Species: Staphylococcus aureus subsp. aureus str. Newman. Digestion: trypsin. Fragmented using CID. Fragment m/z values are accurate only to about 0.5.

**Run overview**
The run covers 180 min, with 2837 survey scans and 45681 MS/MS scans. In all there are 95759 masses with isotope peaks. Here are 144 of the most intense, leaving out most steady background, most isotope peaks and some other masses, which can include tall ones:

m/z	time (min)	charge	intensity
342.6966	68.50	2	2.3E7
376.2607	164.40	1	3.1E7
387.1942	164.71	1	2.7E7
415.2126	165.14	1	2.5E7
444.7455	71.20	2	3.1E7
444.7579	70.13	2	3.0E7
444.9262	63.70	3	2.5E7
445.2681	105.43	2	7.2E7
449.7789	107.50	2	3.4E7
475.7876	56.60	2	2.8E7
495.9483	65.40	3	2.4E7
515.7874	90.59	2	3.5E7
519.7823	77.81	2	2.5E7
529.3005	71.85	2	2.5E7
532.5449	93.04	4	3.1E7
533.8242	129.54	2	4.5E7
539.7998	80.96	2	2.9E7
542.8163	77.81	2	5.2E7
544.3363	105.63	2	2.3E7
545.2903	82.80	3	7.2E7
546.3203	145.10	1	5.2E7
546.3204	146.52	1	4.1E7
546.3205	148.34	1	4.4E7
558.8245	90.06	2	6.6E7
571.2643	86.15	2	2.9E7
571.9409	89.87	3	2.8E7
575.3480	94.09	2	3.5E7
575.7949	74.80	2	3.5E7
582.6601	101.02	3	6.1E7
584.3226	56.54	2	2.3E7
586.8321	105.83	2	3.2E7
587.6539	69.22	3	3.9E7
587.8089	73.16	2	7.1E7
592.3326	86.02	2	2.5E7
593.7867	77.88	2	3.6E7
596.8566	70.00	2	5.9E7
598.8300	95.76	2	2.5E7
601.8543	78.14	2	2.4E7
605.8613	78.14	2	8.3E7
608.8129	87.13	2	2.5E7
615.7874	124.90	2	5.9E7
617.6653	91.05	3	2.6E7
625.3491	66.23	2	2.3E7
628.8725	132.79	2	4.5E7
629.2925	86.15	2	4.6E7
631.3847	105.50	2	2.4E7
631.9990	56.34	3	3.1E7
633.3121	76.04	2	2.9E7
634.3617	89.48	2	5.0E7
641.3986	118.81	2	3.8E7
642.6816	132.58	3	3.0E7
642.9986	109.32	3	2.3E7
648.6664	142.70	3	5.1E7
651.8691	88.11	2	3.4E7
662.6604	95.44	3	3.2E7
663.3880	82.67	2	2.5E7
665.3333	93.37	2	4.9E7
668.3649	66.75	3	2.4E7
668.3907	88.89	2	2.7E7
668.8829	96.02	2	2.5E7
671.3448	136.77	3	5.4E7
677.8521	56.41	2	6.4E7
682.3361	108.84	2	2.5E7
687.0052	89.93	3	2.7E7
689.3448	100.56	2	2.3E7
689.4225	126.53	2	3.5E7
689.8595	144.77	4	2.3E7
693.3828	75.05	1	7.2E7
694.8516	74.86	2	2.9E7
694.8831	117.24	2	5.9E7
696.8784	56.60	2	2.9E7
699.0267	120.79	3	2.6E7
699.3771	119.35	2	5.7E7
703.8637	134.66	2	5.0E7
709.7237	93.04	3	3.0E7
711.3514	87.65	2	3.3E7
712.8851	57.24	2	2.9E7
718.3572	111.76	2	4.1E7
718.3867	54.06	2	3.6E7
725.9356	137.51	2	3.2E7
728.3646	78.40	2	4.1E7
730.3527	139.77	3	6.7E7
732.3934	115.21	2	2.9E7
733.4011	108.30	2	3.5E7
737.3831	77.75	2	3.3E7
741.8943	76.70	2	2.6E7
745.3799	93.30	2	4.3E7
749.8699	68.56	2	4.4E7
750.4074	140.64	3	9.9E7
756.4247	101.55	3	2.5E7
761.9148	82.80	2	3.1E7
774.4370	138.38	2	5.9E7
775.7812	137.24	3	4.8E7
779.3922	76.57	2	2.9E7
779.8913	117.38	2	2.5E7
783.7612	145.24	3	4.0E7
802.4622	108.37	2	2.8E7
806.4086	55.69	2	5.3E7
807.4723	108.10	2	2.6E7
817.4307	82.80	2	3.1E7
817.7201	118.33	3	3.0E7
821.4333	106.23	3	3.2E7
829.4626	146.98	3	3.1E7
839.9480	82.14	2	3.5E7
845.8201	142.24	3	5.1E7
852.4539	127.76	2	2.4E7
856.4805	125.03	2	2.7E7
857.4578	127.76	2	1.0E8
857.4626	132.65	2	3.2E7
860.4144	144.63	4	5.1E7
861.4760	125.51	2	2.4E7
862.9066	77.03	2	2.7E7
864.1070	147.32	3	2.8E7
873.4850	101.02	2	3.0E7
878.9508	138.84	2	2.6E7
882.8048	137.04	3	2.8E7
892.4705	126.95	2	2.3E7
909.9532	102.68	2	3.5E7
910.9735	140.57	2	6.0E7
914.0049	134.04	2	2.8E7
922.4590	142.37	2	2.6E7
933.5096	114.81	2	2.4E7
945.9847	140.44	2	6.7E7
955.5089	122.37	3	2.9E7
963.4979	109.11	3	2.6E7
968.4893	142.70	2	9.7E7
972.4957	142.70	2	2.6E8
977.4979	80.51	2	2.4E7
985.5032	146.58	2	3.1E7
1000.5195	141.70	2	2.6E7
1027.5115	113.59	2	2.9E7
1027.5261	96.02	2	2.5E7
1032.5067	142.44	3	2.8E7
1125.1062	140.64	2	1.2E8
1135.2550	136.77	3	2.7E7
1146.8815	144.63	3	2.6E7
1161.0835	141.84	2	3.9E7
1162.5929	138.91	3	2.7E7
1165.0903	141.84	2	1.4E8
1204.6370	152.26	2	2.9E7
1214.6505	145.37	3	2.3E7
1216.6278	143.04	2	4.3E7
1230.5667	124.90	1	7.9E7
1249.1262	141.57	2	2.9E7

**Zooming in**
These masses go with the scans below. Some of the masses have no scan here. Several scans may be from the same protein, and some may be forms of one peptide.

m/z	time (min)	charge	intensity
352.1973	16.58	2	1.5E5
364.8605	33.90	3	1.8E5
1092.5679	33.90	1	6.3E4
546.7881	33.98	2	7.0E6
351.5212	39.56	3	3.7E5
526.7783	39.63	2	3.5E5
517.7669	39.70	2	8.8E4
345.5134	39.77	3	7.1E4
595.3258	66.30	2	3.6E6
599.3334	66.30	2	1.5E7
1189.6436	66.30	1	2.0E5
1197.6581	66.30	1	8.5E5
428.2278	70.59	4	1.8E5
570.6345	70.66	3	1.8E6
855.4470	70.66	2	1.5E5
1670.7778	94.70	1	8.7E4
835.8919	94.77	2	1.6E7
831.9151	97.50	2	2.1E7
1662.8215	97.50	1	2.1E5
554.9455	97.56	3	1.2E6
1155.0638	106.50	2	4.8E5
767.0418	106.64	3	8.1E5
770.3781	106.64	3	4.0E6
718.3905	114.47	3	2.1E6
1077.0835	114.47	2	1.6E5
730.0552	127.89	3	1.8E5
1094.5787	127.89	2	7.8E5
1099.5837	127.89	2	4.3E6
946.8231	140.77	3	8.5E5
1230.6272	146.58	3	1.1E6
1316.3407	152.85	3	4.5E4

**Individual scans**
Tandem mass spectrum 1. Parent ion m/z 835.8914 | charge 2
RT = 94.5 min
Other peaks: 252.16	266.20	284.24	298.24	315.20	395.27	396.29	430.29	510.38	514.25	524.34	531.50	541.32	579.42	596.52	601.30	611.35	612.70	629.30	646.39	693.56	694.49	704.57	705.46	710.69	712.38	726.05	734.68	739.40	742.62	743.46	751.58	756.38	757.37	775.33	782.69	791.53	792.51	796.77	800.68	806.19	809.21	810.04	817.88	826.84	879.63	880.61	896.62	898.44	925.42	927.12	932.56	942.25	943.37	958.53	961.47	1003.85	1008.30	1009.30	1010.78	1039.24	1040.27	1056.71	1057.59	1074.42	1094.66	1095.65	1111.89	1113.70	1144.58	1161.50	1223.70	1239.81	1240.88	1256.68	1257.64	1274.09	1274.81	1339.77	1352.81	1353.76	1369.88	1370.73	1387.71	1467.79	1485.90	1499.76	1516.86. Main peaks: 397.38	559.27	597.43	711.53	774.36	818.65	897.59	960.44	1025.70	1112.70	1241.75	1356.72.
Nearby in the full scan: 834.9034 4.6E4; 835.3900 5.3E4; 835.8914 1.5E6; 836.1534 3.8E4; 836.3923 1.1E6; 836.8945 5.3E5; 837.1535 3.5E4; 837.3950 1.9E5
Peaks accounted for:
ion	m/z
y2	284.24
b3-NH3	298.24
b3	315.20
y3	397.38
b4	430.29
y4	510.38
b5-H2O	541.32
b5	559.27
y5-H2O	579.42
y5	597.43
b6-NH3	629.30
b6	646.39
y6-H2O	693.56
y6-NH3	694.49
y6	711.53
y6 M+1	712.38
y12++	743.46
b7-H2O	756.38
b7-NH3	757.37
b7	774.36
b7 M+1	775.33
y7-H2O	879.63
y7-NH3	880.61
y7	897.59
y7 M+1	898.44
b8-NH3	943.37
b8	960.44
b8 M+1	961.47
y8	1025.70
b9	1074.42
y9-H2O	1094.66
y9-NH3	1095.65
y9	1112.70
y9 M+1	1113.70
b10-NH3	1144.58
b10	1161.50
y10-H2O	1223.70
y10	1241.75
b11-H2O	1256.68
b11-NH3	1257.64
b11	1274.81
y11-NH3	1339.77
y11	1356.72
b12-NH3	1370.73
b12	1387.71
y12-H2O	1467.79
b13-NH3	1499.76
b13	1516.86
Best hit: ANEDESQWNSLLEK(+8) 0.99

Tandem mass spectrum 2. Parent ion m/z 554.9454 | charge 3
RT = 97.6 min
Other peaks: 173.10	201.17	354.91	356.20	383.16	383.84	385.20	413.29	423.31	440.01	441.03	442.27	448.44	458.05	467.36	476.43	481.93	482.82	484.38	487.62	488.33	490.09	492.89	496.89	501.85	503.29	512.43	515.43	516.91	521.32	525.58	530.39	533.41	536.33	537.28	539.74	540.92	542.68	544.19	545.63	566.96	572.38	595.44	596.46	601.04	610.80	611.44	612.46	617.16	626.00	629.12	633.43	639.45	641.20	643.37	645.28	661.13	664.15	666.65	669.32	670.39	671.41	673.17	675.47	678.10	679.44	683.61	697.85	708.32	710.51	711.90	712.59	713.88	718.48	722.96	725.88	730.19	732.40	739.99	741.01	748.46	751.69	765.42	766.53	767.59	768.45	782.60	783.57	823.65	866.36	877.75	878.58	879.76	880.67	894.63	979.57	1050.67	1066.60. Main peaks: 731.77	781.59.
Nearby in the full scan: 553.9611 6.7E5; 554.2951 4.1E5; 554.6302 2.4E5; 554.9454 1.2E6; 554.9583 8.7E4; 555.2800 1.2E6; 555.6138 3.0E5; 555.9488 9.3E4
Peaks accounted for:
ion	m/z
b2	201.17
y4	413.29
y5	484.38
b6	679.44
y15-H2O++	722.96
y15++	731.77
y8-H2O or a8	765.42
y8-NH3	766.53
y8-NH3 M+1	767.59
y16++	781.59
b11	1066.60
Best hit: TVPSFFGGSADLAGSNK(+8) 0.99

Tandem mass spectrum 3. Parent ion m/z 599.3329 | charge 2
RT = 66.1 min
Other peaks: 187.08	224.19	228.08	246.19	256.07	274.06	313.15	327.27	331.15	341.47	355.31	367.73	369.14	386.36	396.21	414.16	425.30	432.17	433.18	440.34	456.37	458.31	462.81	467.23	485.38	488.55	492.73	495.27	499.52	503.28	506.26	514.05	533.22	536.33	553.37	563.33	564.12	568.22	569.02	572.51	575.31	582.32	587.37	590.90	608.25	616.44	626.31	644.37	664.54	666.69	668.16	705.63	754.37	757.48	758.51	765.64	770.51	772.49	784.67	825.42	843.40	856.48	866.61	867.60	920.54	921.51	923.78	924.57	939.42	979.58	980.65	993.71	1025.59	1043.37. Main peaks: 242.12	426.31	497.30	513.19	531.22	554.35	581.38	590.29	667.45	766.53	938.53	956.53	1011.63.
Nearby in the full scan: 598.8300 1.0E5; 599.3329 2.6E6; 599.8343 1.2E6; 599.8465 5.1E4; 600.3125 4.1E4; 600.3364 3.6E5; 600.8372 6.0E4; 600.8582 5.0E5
Peaks accounted for:
ion	m/z
y2-H2O	224.19
y2	242.12
b4-H2O	313.15
y3	355.31
b5-H2O	414.16
y8-H2O++	425.30
y4	426.31
b5	432.17
b5 M+1	433.18
y10-H2O++	497.30
y10++	506.26
b6-H2O	513.19
b6-H2O M+1	514.05
b6	531.22
y5	554.35
p-H2O++	590.29
b7-H2O	626.31
b7	644.37
y6	667.45
b8-H2O	754.37
y7	766.53
b8	772.49
b9-H2O	825.42
b9	843.40
y8	867.60
y9	924.57
b10-H2O	938.53
b10	956.53
y10-H2O	993.71
y10	1011.63
b11-H2O	1025.59
Best hit: ADSGTVIQAISK(+8) 0.99

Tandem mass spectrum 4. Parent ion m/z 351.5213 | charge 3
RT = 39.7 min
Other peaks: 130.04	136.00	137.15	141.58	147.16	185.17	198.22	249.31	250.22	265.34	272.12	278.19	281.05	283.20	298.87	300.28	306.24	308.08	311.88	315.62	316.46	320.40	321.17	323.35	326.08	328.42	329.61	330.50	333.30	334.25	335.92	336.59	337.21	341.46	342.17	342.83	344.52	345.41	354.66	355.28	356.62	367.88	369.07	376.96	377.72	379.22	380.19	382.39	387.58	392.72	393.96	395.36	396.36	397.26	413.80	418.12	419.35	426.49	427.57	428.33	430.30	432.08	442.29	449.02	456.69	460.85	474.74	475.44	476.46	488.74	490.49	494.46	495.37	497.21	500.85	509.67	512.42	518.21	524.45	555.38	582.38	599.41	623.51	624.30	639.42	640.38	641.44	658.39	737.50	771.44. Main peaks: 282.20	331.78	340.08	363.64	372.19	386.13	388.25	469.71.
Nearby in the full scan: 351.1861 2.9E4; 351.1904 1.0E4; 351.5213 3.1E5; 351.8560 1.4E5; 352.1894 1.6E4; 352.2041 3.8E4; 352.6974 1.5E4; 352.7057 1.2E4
Peaks accounted for:
ion	m/z
immonium Y	136.00
a2	250.22
b2	278.19
y2	282.20
b6++ or a3	386.13
y6++	388.25
y3	395.36
y3 M+1	396.36
y7++	469.71
y4	524.45
y5	639.42
b5-NH3	641.44
b5	658.39
Best hit: NYK(+8)DELPR(+10) 0.99

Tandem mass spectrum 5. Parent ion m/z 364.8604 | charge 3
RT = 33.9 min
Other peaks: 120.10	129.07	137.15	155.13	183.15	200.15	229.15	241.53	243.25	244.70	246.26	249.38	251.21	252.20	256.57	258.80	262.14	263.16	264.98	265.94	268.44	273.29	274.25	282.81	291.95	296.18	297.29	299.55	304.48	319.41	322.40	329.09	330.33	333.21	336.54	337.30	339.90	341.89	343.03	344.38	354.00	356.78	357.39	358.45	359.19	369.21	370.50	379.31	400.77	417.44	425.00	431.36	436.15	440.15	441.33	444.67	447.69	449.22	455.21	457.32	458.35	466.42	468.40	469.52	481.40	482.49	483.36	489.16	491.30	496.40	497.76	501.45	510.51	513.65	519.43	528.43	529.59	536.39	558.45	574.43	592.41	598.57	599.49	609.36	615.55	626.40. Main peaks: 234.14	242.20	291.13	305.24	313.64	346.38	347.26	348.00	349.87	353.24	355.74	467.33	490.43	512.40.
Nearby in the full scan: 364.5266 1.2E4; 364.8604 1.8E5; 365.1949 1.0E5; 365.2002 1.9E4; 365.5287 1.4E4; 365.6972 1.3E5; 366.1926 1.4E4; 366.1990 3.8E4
Peaks accounted for:
ion	m/z
immonium F	120.10
y1	155.13
y4++	234.14
y2	242.20
b2	251.21
y5++	291.13
b5++	313.64
a3	337.30
b3-H2O	347.26
b6-H2O++ or y3-NH3	353.24
y4	467.33
y4 M+1	468.40
b4	512.40
b5	626.40
Best hit: HLNFNPQSK(+8) 0.99

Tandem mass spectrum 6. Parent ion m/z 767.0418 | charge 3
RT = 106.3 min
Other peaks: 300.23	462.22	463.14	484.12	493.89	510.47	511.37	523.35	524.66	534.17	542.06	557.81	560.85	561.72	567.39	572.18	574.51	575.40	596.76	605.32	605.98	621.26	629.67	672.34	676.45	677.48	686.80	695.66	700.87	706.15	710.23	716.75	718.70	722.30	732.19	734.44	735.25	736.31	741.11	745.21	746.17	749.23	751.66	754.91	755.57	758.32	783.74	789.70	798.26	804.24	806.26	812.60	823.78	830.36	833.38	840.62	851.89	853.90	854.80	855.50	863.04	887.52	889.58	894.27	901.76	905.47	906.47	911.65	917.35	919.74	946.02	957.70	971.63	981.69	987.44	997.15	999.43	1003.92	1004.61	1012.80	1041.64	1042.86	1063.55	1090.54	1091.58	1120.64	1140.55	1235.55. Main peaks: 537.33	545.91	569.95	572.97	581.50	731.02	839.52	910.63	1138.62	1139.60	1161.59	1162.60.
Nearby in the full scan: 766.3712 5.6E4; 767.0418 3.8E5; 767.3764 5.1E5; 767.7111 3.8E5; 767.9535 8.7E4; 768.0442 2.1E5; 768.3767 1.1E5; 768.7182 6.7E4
Peaks accounted for:
ion	m/z
y3	462.22
y3 M+1	463.14
b12++	545.91
y9++	569.95
y4	575.40
b13++	581.50
y5	676.45
y5 M+1	677.48
b16++	731.02
b8	734.44
b8 M+1	735.25
b17++	812.60
y6	839.52
y6 M+1	840.62
b18++	863.04
y7	910.63
y7 M+1	911.65
b19++	919.74
y8	1041.64
b12	1090.54
b12 M+1	1091.58
y9-H2O	1120.64
y9	1138.62
y9 M+1	1139.60
b13	1161.59
b13 M+1	1162.60
Best hit: ANSGHPGLPMGAAPMAYTLWTR 0.99

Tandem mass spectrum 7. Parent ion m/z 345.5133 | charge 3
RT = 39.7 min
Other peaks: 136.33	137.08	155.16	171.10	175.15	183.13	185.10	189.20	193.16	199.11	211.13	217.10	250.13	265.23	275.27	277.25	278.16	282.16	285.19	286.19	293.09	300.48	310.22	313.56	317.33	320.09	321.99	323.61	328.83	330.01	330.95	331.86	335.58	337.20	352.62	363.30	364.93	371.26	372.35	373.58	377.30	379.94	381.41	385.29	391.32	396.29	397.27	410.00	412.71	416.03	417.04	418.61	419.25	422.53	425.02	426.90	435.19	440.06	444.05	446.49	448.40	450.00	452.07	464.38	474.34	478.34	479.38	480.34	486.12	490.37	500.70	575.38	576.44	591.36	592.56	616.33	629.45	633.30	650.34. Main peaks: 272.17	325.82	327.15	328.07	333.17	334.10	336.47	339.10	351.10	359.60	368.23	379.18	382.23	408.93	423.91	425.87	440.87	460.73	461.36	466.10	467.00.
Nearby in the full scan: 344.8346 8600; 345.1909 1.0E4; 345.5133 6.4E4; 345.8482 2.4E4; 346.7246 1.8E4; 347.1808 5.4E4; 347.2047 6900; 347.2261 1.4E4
Relative to scan 4, the neutral mass is about 18.02 Da lighter. Shared peaks include scan 4's b2. Moved by the same mass, divided by the ion's charge: that scan's y6++ to 379.18, y7++ to 460.73.
Peaks accounted for:
ion	m/z
y1	175.15
y2	272.17
b2	278.16
b5++	325.82
y6++	379.18
b6++	382.23
y3	385.29
y7++	460.73
b5	650.34
Best hit: NYKDELPR 0.95

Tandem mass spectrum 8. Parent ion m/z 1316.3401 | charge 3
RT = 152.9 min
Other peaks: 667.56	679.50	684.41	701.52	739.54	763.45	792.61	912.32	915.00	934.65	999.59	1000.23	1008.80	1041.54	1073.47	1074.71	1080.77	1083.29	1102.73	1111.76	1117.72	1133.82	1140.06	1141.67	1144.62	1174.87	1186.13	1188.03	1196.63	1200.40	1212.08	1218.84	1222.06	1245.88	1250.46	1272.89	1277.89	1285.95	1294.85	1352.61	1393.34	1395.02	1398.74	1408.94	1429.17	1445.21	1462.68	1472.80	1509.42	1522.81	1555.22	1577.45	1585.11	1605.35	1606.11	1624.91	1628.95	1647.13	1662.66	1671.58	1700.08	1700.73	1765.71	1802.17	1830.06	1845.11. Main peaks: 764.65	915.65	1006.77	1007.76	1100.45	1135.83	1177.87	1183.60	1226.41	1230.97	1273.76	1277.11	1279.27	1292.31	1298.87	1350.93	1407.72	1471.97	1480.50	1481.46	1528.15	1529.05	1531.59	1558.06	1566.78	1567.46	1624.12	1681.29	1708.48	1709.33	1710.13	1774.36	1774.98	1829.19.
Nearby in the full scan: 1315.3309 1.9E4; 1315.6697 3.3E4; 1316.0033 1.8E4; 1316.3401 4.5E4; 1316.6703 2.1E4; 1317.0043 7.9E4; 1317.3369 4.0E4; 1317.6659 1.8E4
Peaks accounted for:
ion	m/z
y6	667.56
y14++	764.65
y19++	1000.23
y9	1006.77
y21++	1100.45
y10 or b11	1135.83
y23++	1226.41
y11	1272.89
y24++	1277.11
y27++	1480.50
y14	1528.15
y14 M+1	1529.05
y29++	1566.78
y32++	1708.48
y33++	1774.36
y17	1829.19
y17 M+1	1830.06
Best hit: LSSIMGLNATFIFTHDSIAVGEDGPTHEPIEQLAGLR(+10) 0.85

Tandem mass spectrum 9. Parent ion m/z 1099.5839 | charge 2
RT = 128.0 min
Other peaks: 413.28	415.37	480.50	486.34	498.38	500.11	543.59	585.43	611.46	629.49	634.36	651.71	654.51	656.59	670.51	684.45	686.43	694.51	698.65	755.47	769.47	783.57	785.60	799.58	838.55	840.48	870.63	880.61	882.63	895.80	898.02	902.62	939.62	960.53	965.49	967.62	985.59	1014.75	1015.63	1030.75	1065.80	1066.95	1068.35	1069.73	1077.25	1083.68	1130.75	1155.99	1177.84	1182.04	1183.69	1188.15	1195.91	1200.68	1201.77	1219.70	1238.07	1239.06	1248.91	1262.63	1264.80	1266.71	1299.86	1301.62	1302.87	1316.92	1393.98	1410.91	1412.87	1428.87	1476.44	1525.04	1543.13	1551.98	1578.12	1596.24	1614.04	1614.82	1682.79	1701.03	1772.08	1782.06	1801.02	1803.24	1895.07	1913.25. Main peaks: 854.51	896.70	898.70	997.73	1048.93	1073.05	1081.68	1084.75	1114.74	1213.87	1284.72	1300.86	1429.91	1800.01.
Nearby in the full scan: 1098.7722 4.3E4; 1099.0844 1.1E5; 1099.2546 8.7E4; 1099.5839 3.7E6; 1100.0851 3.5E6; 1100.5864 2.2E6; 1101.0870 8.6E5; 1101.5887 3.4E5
Peaks accounted for:
ion	m/z
y4-H2O	480.50
b4	486.34
y4	498.38
b5	585.43
y5	611.46
b6	656.59
y6	698.65
b7	769.47
y7	799.58
a8	870.63
b8-H2O	880.61
y8	896.70
b8	898.70
b9-H2O	967.62
b9	985.59
y9	997.73
y18++	1014.75
y10	1084.75
b10	1114.74
b11-H2O	1183.69
y11-H2O	1195.91
b11	1201.77
y11	1213.87
b12-H2O	1284.72
y12	1300.86
b12	1302.87
y13-NH3	1412.87
y13	1429.91
y14-H2O	1525.04
y15	1614.04
b16	1701.03
a17	1772.08
b17-H2O	1782.06
b17	1800.01
b17 M+1	1801.02
b18-H2O	1895.07
b18	1913.25
Best hit: VAWEVALESESTPTSLVLTR(+10) 0.99

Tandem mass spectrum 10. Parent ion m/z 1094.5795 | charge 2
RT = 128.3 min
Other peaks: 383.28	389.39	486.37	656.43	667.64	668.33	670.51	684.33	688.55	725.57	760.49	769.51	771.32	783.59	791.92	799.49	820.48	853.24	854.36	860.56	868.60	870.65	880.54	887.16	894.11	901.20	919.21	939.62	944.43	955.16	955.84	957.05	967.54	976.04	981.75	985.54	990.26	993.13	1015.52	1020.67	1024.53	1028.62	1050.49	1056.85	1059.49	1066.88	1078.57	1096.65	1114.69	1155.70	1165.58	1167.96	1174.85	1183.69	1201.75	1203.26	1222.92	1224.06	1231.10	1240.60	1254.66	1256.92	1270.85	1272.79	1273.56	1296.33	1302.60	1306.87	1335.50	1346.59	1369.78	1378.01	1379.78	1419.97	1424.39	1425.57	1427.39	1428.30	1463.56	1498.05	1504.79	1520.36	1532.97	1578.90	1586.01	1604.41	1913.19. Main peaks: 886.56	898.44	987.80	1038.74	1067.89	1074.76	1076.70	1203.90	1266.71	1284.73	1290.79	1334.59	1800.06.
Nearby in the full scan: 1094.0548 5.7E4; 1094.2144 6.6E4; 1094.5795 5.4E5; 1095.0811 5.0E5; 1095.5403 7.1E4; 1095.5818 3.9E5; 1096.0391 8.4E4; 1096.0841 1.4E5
Relative to scan 9, the neutral mass is about 10.01 Da lighter. Recurring here: scan 9's b7, b8, b9, b10, b11, b12, b17 and b18. Shifted by that mass: scan 9's y6 to 688.55, y8 to 886.56, y9 to 987.80, y10 to 1074.76, y11 to 1203.90.
Peaks accounted for:
ion	m/z
y3	389.39
b4	486.37
b6	656.43
y6-H2O	670.51
y6	688.55
b7	769.51
y8-H2O	868.60
a8	870.65
b8-H2O	880.54
y8	886.56
b8	898.44
b9-H2O	967.54
b9	985.54
y9	987.80
y10-H2O	1056.85
y10	1074.76
b10-H2O	1096.65
b10	1114.69
b11-H2O	1183.69
b11	1201.75
y11	1203.90
y12-H2O	1272.79
b12-H2O	1284.73
y12	1290.79
b12	1302.60
y13	1419.97
y14	1532.97
y15-H2O	1586.01
b17	1800.06
b18	1913.19
Best hit: VAWEVALESESTPTSLVLTR 0.99

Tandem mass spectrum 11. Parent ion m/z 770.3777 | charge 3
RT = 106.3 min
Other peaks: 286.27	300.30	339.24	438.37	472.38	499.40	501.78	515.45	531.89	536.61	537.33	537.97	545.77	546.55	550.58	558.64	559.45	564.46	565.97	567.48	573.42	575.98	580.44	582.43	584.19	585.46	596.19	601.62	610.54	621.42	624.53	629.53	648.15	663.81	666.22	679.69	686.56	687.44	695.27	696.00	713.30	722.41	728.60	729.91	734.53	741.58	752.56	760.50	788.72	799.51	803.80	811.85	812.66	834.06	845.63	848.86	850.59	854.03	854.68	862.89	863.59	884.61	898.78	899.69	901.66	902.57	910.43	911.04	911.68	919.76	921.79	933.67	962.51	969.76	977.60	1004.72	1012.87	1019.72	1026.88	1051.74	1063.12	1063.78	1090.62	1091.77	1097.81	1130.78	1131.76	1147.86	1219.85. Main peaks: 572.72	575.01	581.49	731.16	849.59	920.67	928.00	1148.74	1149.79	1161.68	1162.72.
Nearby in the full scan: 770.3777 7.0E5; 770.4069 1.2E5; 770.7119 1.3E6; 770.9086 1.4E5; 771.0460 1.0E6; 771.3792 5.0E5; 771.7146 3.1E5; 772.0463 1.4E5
Relative to scan 6, the neutral mass is about 10.01 Da heavier. Recurring here: that scan's b8, b12, b12++, b13, b13++, b17++, b18++ and b19++. Shifted by that mass: scan 6's y3 to 472.38, y4 to 585.46, y5 to 686.56, y6 to 849.59, y7 to 920.67.
Peaks accounted for:
ion	m/z
y2	286.27
y3	472.38
b12++	545.77
b6	564.46
y4-H2O	567.48
y9++	575.01
b13++	581.49
y4	585.46
y10++	610.54
b7	621.42
y5	686.56
y5 M+1	687.44
b16++ or y13-H2O++	731.16
b8	734.53
b17++	812.66
y6	849.59
y6 M+1	850.59
b18++	862.89
b19++	919.76
y7	920.67
y7 M+1	921.79
b10	962.51
y8	1051.74
b12	1090.62
b12 M+1	1091.77
y9	1148.74
y9 M+1	1149.79
b13	1161.68
b13 M+1	1162.72
Best hit: ANSGHPGLPMGAAPMAYTLWTR(+10) 0.99

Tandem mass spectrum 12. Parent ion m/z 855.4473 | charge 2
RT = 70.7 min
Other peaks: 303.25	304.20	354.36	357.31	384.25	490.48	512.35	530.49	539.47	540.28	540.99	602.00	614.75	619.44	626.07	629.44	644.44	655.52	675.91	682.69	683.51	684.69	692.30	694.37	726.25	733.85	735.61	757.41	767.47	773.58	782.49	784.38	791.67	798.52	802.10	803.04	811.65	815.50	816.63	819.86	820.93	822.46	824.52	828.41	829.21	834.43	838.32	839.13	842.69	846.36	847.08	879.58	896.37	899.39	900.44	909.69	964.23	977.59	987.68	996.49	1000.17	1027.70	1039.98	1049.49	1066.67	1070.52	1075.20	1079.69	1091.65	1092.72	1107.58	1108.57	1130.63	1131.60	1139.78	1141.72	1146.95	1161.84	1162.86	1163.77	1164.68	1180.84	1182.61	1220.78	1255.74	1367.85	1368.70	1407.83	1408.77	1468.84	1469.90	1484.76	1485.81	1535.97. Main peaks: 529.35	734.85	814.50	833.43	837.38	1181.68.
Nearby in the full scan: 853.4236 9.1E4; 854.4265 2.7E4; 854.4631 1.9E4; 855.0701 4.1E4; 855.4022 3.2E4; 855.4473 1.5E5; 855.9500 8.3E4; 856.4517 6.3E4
Peaks accounted for:
ion	m/z
y2	303.25
b4	490.48
y4-NH3	512.35
y4	529.35
y4 M+1	530.49
b5	619.44
y5	644.44
y12++	734.85
y6	757.41
y13++	791.67
y7	814.50
y7 M+1	815.50
p-H2O++	846.36
b7-NH3	879.58
y8	977.59
b9	1066.67
y9	1091.65
y9 M+1	1092.72
b10-NH3	1164.68
b10	1181.68
b10 M+1	1182.61
y10	1220.78
b12	1407.83
b12 M+1	1408.77
y12	1468.84
y12 M+1	1469.90
b13	1535.97
Best hit: KLTFENYGLDPEKR 0.99

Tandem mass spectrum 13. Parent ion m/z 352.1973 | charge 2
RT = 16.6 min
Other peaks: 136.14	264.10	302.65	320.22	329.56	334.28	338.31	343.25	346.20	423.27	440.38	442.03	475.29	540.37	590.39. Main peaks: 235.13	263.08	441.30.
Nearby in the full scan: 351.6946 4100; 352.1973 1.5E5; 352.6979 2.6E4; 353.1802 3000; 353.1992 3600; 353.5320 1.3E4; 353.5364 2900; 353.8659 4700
Peaks accounted for:
ion	m/z
a2	235.13
b2	263.08
p-H2O++	343.25
y5-H2O	423.27
y5	441.30
b5-NH3	475.29
y6	540.37
Best hit: YVGTAGK(+8) 0.98

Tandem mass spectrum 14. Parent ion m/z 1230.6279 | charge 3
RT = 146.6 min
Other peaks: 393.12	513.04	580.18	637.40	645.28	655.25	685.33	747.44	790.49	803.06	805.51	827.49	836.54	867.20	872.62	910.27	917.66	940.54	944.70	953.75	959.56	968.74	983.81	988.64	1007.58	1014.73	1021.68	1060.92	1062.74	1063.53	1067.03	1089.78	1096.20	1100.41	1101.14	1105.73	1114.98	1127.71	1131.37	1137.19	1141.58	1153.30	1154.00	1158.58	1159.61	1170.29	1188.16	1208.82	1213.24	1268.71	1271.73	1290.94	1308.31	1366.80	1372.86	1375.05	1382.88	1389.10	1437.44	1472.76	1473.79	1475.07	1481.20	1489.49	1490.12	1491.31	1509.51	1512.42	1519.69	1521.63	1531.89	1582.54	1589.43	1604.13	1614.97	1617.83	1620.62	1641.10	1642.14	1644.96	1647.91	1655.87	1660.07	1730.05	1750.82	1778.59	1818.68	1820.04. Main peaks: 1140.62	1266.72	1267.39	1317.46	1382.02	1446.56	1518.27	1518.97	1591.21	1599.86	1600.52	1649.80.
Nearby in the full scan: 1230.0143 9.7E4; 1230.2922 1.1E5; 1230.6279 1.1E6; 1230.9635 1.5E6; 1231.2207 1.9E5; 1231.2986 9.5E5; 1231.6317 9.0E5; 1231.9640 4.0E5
Peaks accounted for:
ion	m/z
b4	393.12
b6-H2O	637.40
b6	655.25
y7	790.49
y10	1089.78
b11-H2O	1140.62
b11-H2O M+1	1141.58
b11	1158.58
b11 M+1	1159.61
y24++	1266.72
y12-H2O	1271.73
y25++	1317.46
y26++	1382.02
y27++	1446.56
y28++	1490.12
y29-H2O++	1509.51
y29++	1518.27
b14	1531.89
y30-H2O++ or y30-NH3++	1591.21
y30++	1599.86
y31++	1649.80
y18	1820.04
Best hit: GAYTVYGSEETPEFLLLASGSEVSLAVEAAK(+8)DLEK(+8) 0.98

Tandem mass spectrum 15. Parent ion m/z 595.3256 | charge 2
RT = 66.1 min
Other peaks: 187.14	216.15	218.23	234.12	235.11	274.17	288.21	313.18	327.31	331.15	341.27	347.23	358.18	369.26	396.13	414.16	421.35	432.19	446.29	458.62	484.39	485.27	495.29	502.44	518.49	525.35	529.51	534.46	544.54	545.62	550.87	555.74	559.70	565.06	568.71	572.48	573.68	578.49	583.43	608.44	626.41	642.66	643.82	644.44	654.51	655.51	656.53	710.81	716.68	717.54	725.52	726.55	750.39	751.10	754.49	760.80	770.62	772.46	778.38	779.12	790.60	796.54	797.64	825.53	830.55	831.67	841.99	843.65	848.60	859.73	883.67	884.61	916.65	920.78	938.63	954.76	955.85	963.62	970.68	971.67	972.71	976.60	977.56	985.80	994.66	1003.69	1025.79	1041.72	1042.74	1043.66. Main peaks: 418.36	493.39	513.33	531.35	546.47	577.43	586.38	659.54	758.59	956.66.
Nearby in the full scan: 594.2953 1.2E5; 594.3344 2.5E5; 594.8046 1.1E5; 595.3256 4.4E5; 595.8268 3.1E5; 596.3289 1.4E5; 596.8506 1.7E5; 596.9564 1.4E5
Compared with scan 3, this peptide measures about 8.01 Da lighter. The peaks in common include that scan's b5, b6, b7, b8, b9 and b10. Shifted by that mass: that scan's y2 to 234.12, y4 to 418.36, y5 to 546.47, y6 to 659.54, y7 to 758.59.
Peaks accounted for:
ion	m/z
y2	234.12
b3	274.17
b5-H2O	414.16
y4	418.36
b5	432.19
y10-H2O++	493.39
y10++	502.44
b6-H2O	513.33
b6	531.35
y5	546.47
p-H2O++	586.38
b7-H2O	626.41
b7	644.44
y6	659.54
b8-H2O	754.49
y7	758.59
b8	772.46
b9	843.65
y8	859.73
y9	916.65
b10-H2O	938.63
b10	956.66
y10	1003.69
b11	1043.66
Best hit: ADSGTVIQAISK 0.99

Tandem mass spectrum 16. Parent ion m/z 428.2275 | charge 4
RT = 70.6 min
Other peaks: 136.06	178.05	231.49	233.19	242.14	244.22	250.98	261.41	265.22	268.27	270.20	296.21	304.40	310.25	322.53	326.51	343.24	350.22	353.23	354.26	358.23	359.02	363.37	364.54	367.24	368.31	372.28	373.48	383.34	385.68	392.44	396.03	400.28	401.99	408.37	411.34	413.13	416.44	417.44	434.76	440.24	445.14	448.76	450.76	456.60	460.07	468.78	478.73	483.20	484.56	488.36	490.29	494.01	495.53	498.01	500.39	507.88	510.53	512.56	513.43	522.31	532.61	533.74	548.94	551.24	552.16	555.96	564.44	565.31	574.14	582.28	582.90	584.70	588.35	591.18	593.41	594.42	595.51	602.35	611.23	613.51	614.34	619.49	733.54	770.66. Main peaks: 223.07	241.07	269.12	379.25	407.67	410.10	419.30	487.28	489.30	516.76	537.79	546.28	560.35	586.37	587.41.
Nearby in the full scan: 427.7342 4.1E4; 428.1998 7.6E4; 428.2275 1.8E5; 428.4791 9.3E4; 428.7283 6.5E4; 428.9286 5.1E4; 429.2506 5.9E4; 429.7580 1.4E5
Peaks accounted for:
ion	m/z
immonium Y	136.06
b3	343.24
y6++	379.25
y7++ or y10+++	407.67
b7++	448.76
y8++	489.30
y9++	546.28
b5	619.49
b6	733.54
Best hit: KLTFENYGLDPEKR 0.99

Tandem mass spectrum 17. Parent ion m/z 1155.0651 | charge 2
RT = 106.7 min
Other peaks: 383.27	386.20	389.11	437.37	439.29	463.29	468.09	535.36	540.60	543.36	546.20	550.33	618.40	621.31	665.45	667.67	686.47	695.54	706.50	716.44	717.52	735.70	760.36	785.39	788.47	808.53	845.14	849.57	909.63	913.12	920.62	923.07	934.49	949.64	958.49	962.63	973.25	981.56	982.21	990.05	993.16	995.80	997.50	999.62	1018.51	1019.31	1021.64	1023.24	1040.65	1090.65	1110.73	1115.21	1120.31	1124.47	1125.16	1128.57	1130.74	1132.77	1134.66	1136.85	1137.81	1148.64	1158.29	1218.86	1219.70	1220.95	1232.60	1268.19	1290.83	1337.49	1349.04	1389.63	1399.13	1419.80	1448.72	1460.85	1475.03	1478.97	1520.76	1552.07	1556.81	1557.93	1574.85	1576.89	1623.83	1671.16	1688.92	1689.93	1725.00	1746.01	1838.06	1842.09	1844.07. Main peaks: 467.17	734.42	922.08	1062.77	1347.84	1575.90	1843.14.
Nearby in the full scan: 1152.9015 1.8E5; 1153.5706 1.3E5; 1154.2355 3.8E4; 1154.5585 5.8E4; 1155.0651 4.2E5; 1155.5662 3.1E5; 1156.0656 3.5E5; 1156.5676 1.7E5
Same neutral mass as scan 11, in a different charge state and at about the same time. Shared peaks include scan 11's b7, b8, b10, b12, y5, y6, y7 and y9.
Peaks accounted for:
ion	m/z
a5	439.29
b5	467.17
b5 M+1	468.09
b7	621.31
y5	686.47
a8	706.50
b8-H2O	716.44
b8-NH3	717.52
b8	734.42
y14++	788.47
y15++	845.14
y6	849.57
y7	920.62
y17++	922.08
b10	962.63
y19++	1019.31
y20++	1062.77
b12	1090.65
y9-H2O	1130.74
y9	1148.64
y10	1219.70
y11	1290.83
y12	1347.84
b15	1389.63
y13	1478.97
y14	1575.90
y14 M+1	1576.89
b17	1623.83
y15	1688.92
y15 M+1	1689.93
y16	1746.01
b19	1838.06
y17	1843.14
y17 M+1	1844.07
Best hit: ANSGHPGLPMGAAPMAYTLWTR(+10) 0.99

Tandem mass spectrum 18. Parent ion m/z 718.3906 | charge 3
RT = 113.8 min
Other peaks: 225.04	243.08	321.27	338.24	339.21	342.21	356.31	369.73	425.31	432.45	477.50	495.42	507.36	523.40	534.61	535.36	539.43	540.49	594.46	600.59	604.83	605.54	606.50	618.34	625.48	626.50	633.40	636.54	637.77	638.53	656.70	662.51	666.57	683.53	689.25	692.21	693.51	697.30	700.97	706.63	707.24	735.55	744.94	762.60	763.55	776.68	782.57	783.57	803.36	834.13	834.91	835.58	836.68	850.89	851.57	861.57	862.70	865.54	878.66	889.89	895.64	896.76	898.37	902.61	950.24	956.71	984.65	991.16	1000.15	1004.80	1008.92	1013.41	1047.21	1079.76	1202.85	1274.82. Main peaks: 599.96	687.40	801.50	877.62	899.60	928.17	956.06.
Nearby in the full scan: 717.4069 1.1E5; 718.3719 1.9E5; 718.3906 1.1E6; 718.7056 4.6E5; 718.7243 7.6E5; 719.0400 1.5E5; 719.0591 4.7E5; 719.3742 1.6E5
Peaks accounted for:
ion	m/z
b2-H2O	225.04
b3-H2O	338.24
b3	356.31
b5-NH3	535.36
y16+++	599.96
y11++ or y17+++	637.77
y12++	687.40
b13-H2O++	700.97
y6	735.55
y13++	744.94
y14++	801.50
y15++	850.89
b8-H2O	861.57
b8-H2O M+1	862.70
y16++	899.60
y17++	956.06
b18-H2O++	991.16
Best hit: QNLPVLDVPEDVVEEGVR(+10)K(+8) 0.99

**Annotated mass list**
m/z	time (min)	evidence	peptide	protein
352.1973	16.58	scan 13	YVGTAGK(+8)	tkt
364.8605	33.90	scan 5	HLNFNPQSK(+8)	tkt
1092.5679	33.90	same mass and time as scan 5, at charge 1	HLNFNPQSK(+8)	tkt
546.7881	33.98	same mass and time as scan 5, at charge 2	HLNFNPQSK(+8)	tkt
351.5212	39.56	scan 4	NYK(+8)DELPR(+10)	tkt
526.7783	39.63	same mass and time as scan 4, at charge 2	NYK(+8)DELPR(+10)	tkt
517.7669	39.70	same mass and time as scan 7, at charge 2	NYKDELPR	tkt
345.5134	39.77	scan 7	NYKDELPR	tkt
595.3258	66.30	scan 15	ADSGTVIQAISK	tkt
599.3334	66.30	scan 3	ADSGTVIQAISK(+8)	tkt
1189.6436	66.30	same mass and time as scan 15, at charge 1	ADSGTVIQAISK	tkt
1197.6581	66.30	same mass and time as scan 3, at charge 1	ADSGTVIQAISK(+8)	tkt
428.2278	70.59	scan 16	KLTFENYGLDPEKR	tkt
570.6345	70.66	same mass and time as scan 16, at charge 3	KLTFENYGLDPEKR	tkt
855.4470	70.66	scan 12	KLTFENYGLDPEKR	tkt
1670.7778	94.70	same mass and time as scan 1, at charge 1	ANEDESQWNSLLEK(+8)	tkt
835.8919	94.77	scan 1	ANEDESQWNSLLEK(+8)	tkt
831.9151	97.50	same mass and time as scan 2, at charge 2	TVPSFFGGSADLAGSNK(+8)	tkt
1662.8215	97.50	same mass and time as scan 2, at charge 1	TVPSFFGGSADLAGSNK(+8)	tkt
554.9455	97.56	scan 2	TVPSFFGGSADLAGSNK(+8)	tkt
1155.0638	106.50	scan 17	ANSGHPGLPMGAAPMAYTLWTR(+10)	tkt
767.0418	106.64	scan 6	ANSGHPGLPMGAAPMAYTLWTR	tkt
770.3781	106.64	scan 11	ANSGHPGLPMGAAPMAYTLWTR(+10)	tkt
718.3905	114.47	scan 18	QNLPVLDVPEDVVEEGVR(+10)K(+8)	tkt
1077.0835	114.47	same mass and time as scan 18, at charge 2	QNLPVLDVPEDVVEEGVR(+10)K(+8)	tkt
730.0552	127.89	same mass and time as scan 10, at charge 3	VAWEVALESESTPTSLVLTR	tkt
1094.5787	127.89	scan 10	VAWEVALESESTPTSLVLTR	tkt
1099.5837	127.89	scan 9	VAWEVALESESTPTSLVLTR(+10)	tkt
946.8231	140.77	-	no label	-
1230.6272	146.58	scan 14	GAYTVYGSEETPEFLLLASGSEVSLAVEAAK(+8)DLEK(+8)	tkt
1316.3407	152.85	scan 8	LSSIMGLNATFIFTHDSIAVGEDGPTHEPIEQLAGLR(+10)	tkt

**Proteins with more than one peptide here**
- Scans 1, 2, 3, 4, 5, 6, 7, 8, 9, 10, 11, 12, 13, 14, 15, 16, 17 and 18: 12 peptides of Transketolase (tkt, P66962). These scans cover residues 24-54, 271-284, 303-316, 339-346, 357-385, 446-482, 500-573 and 622-628 of its 662 residues.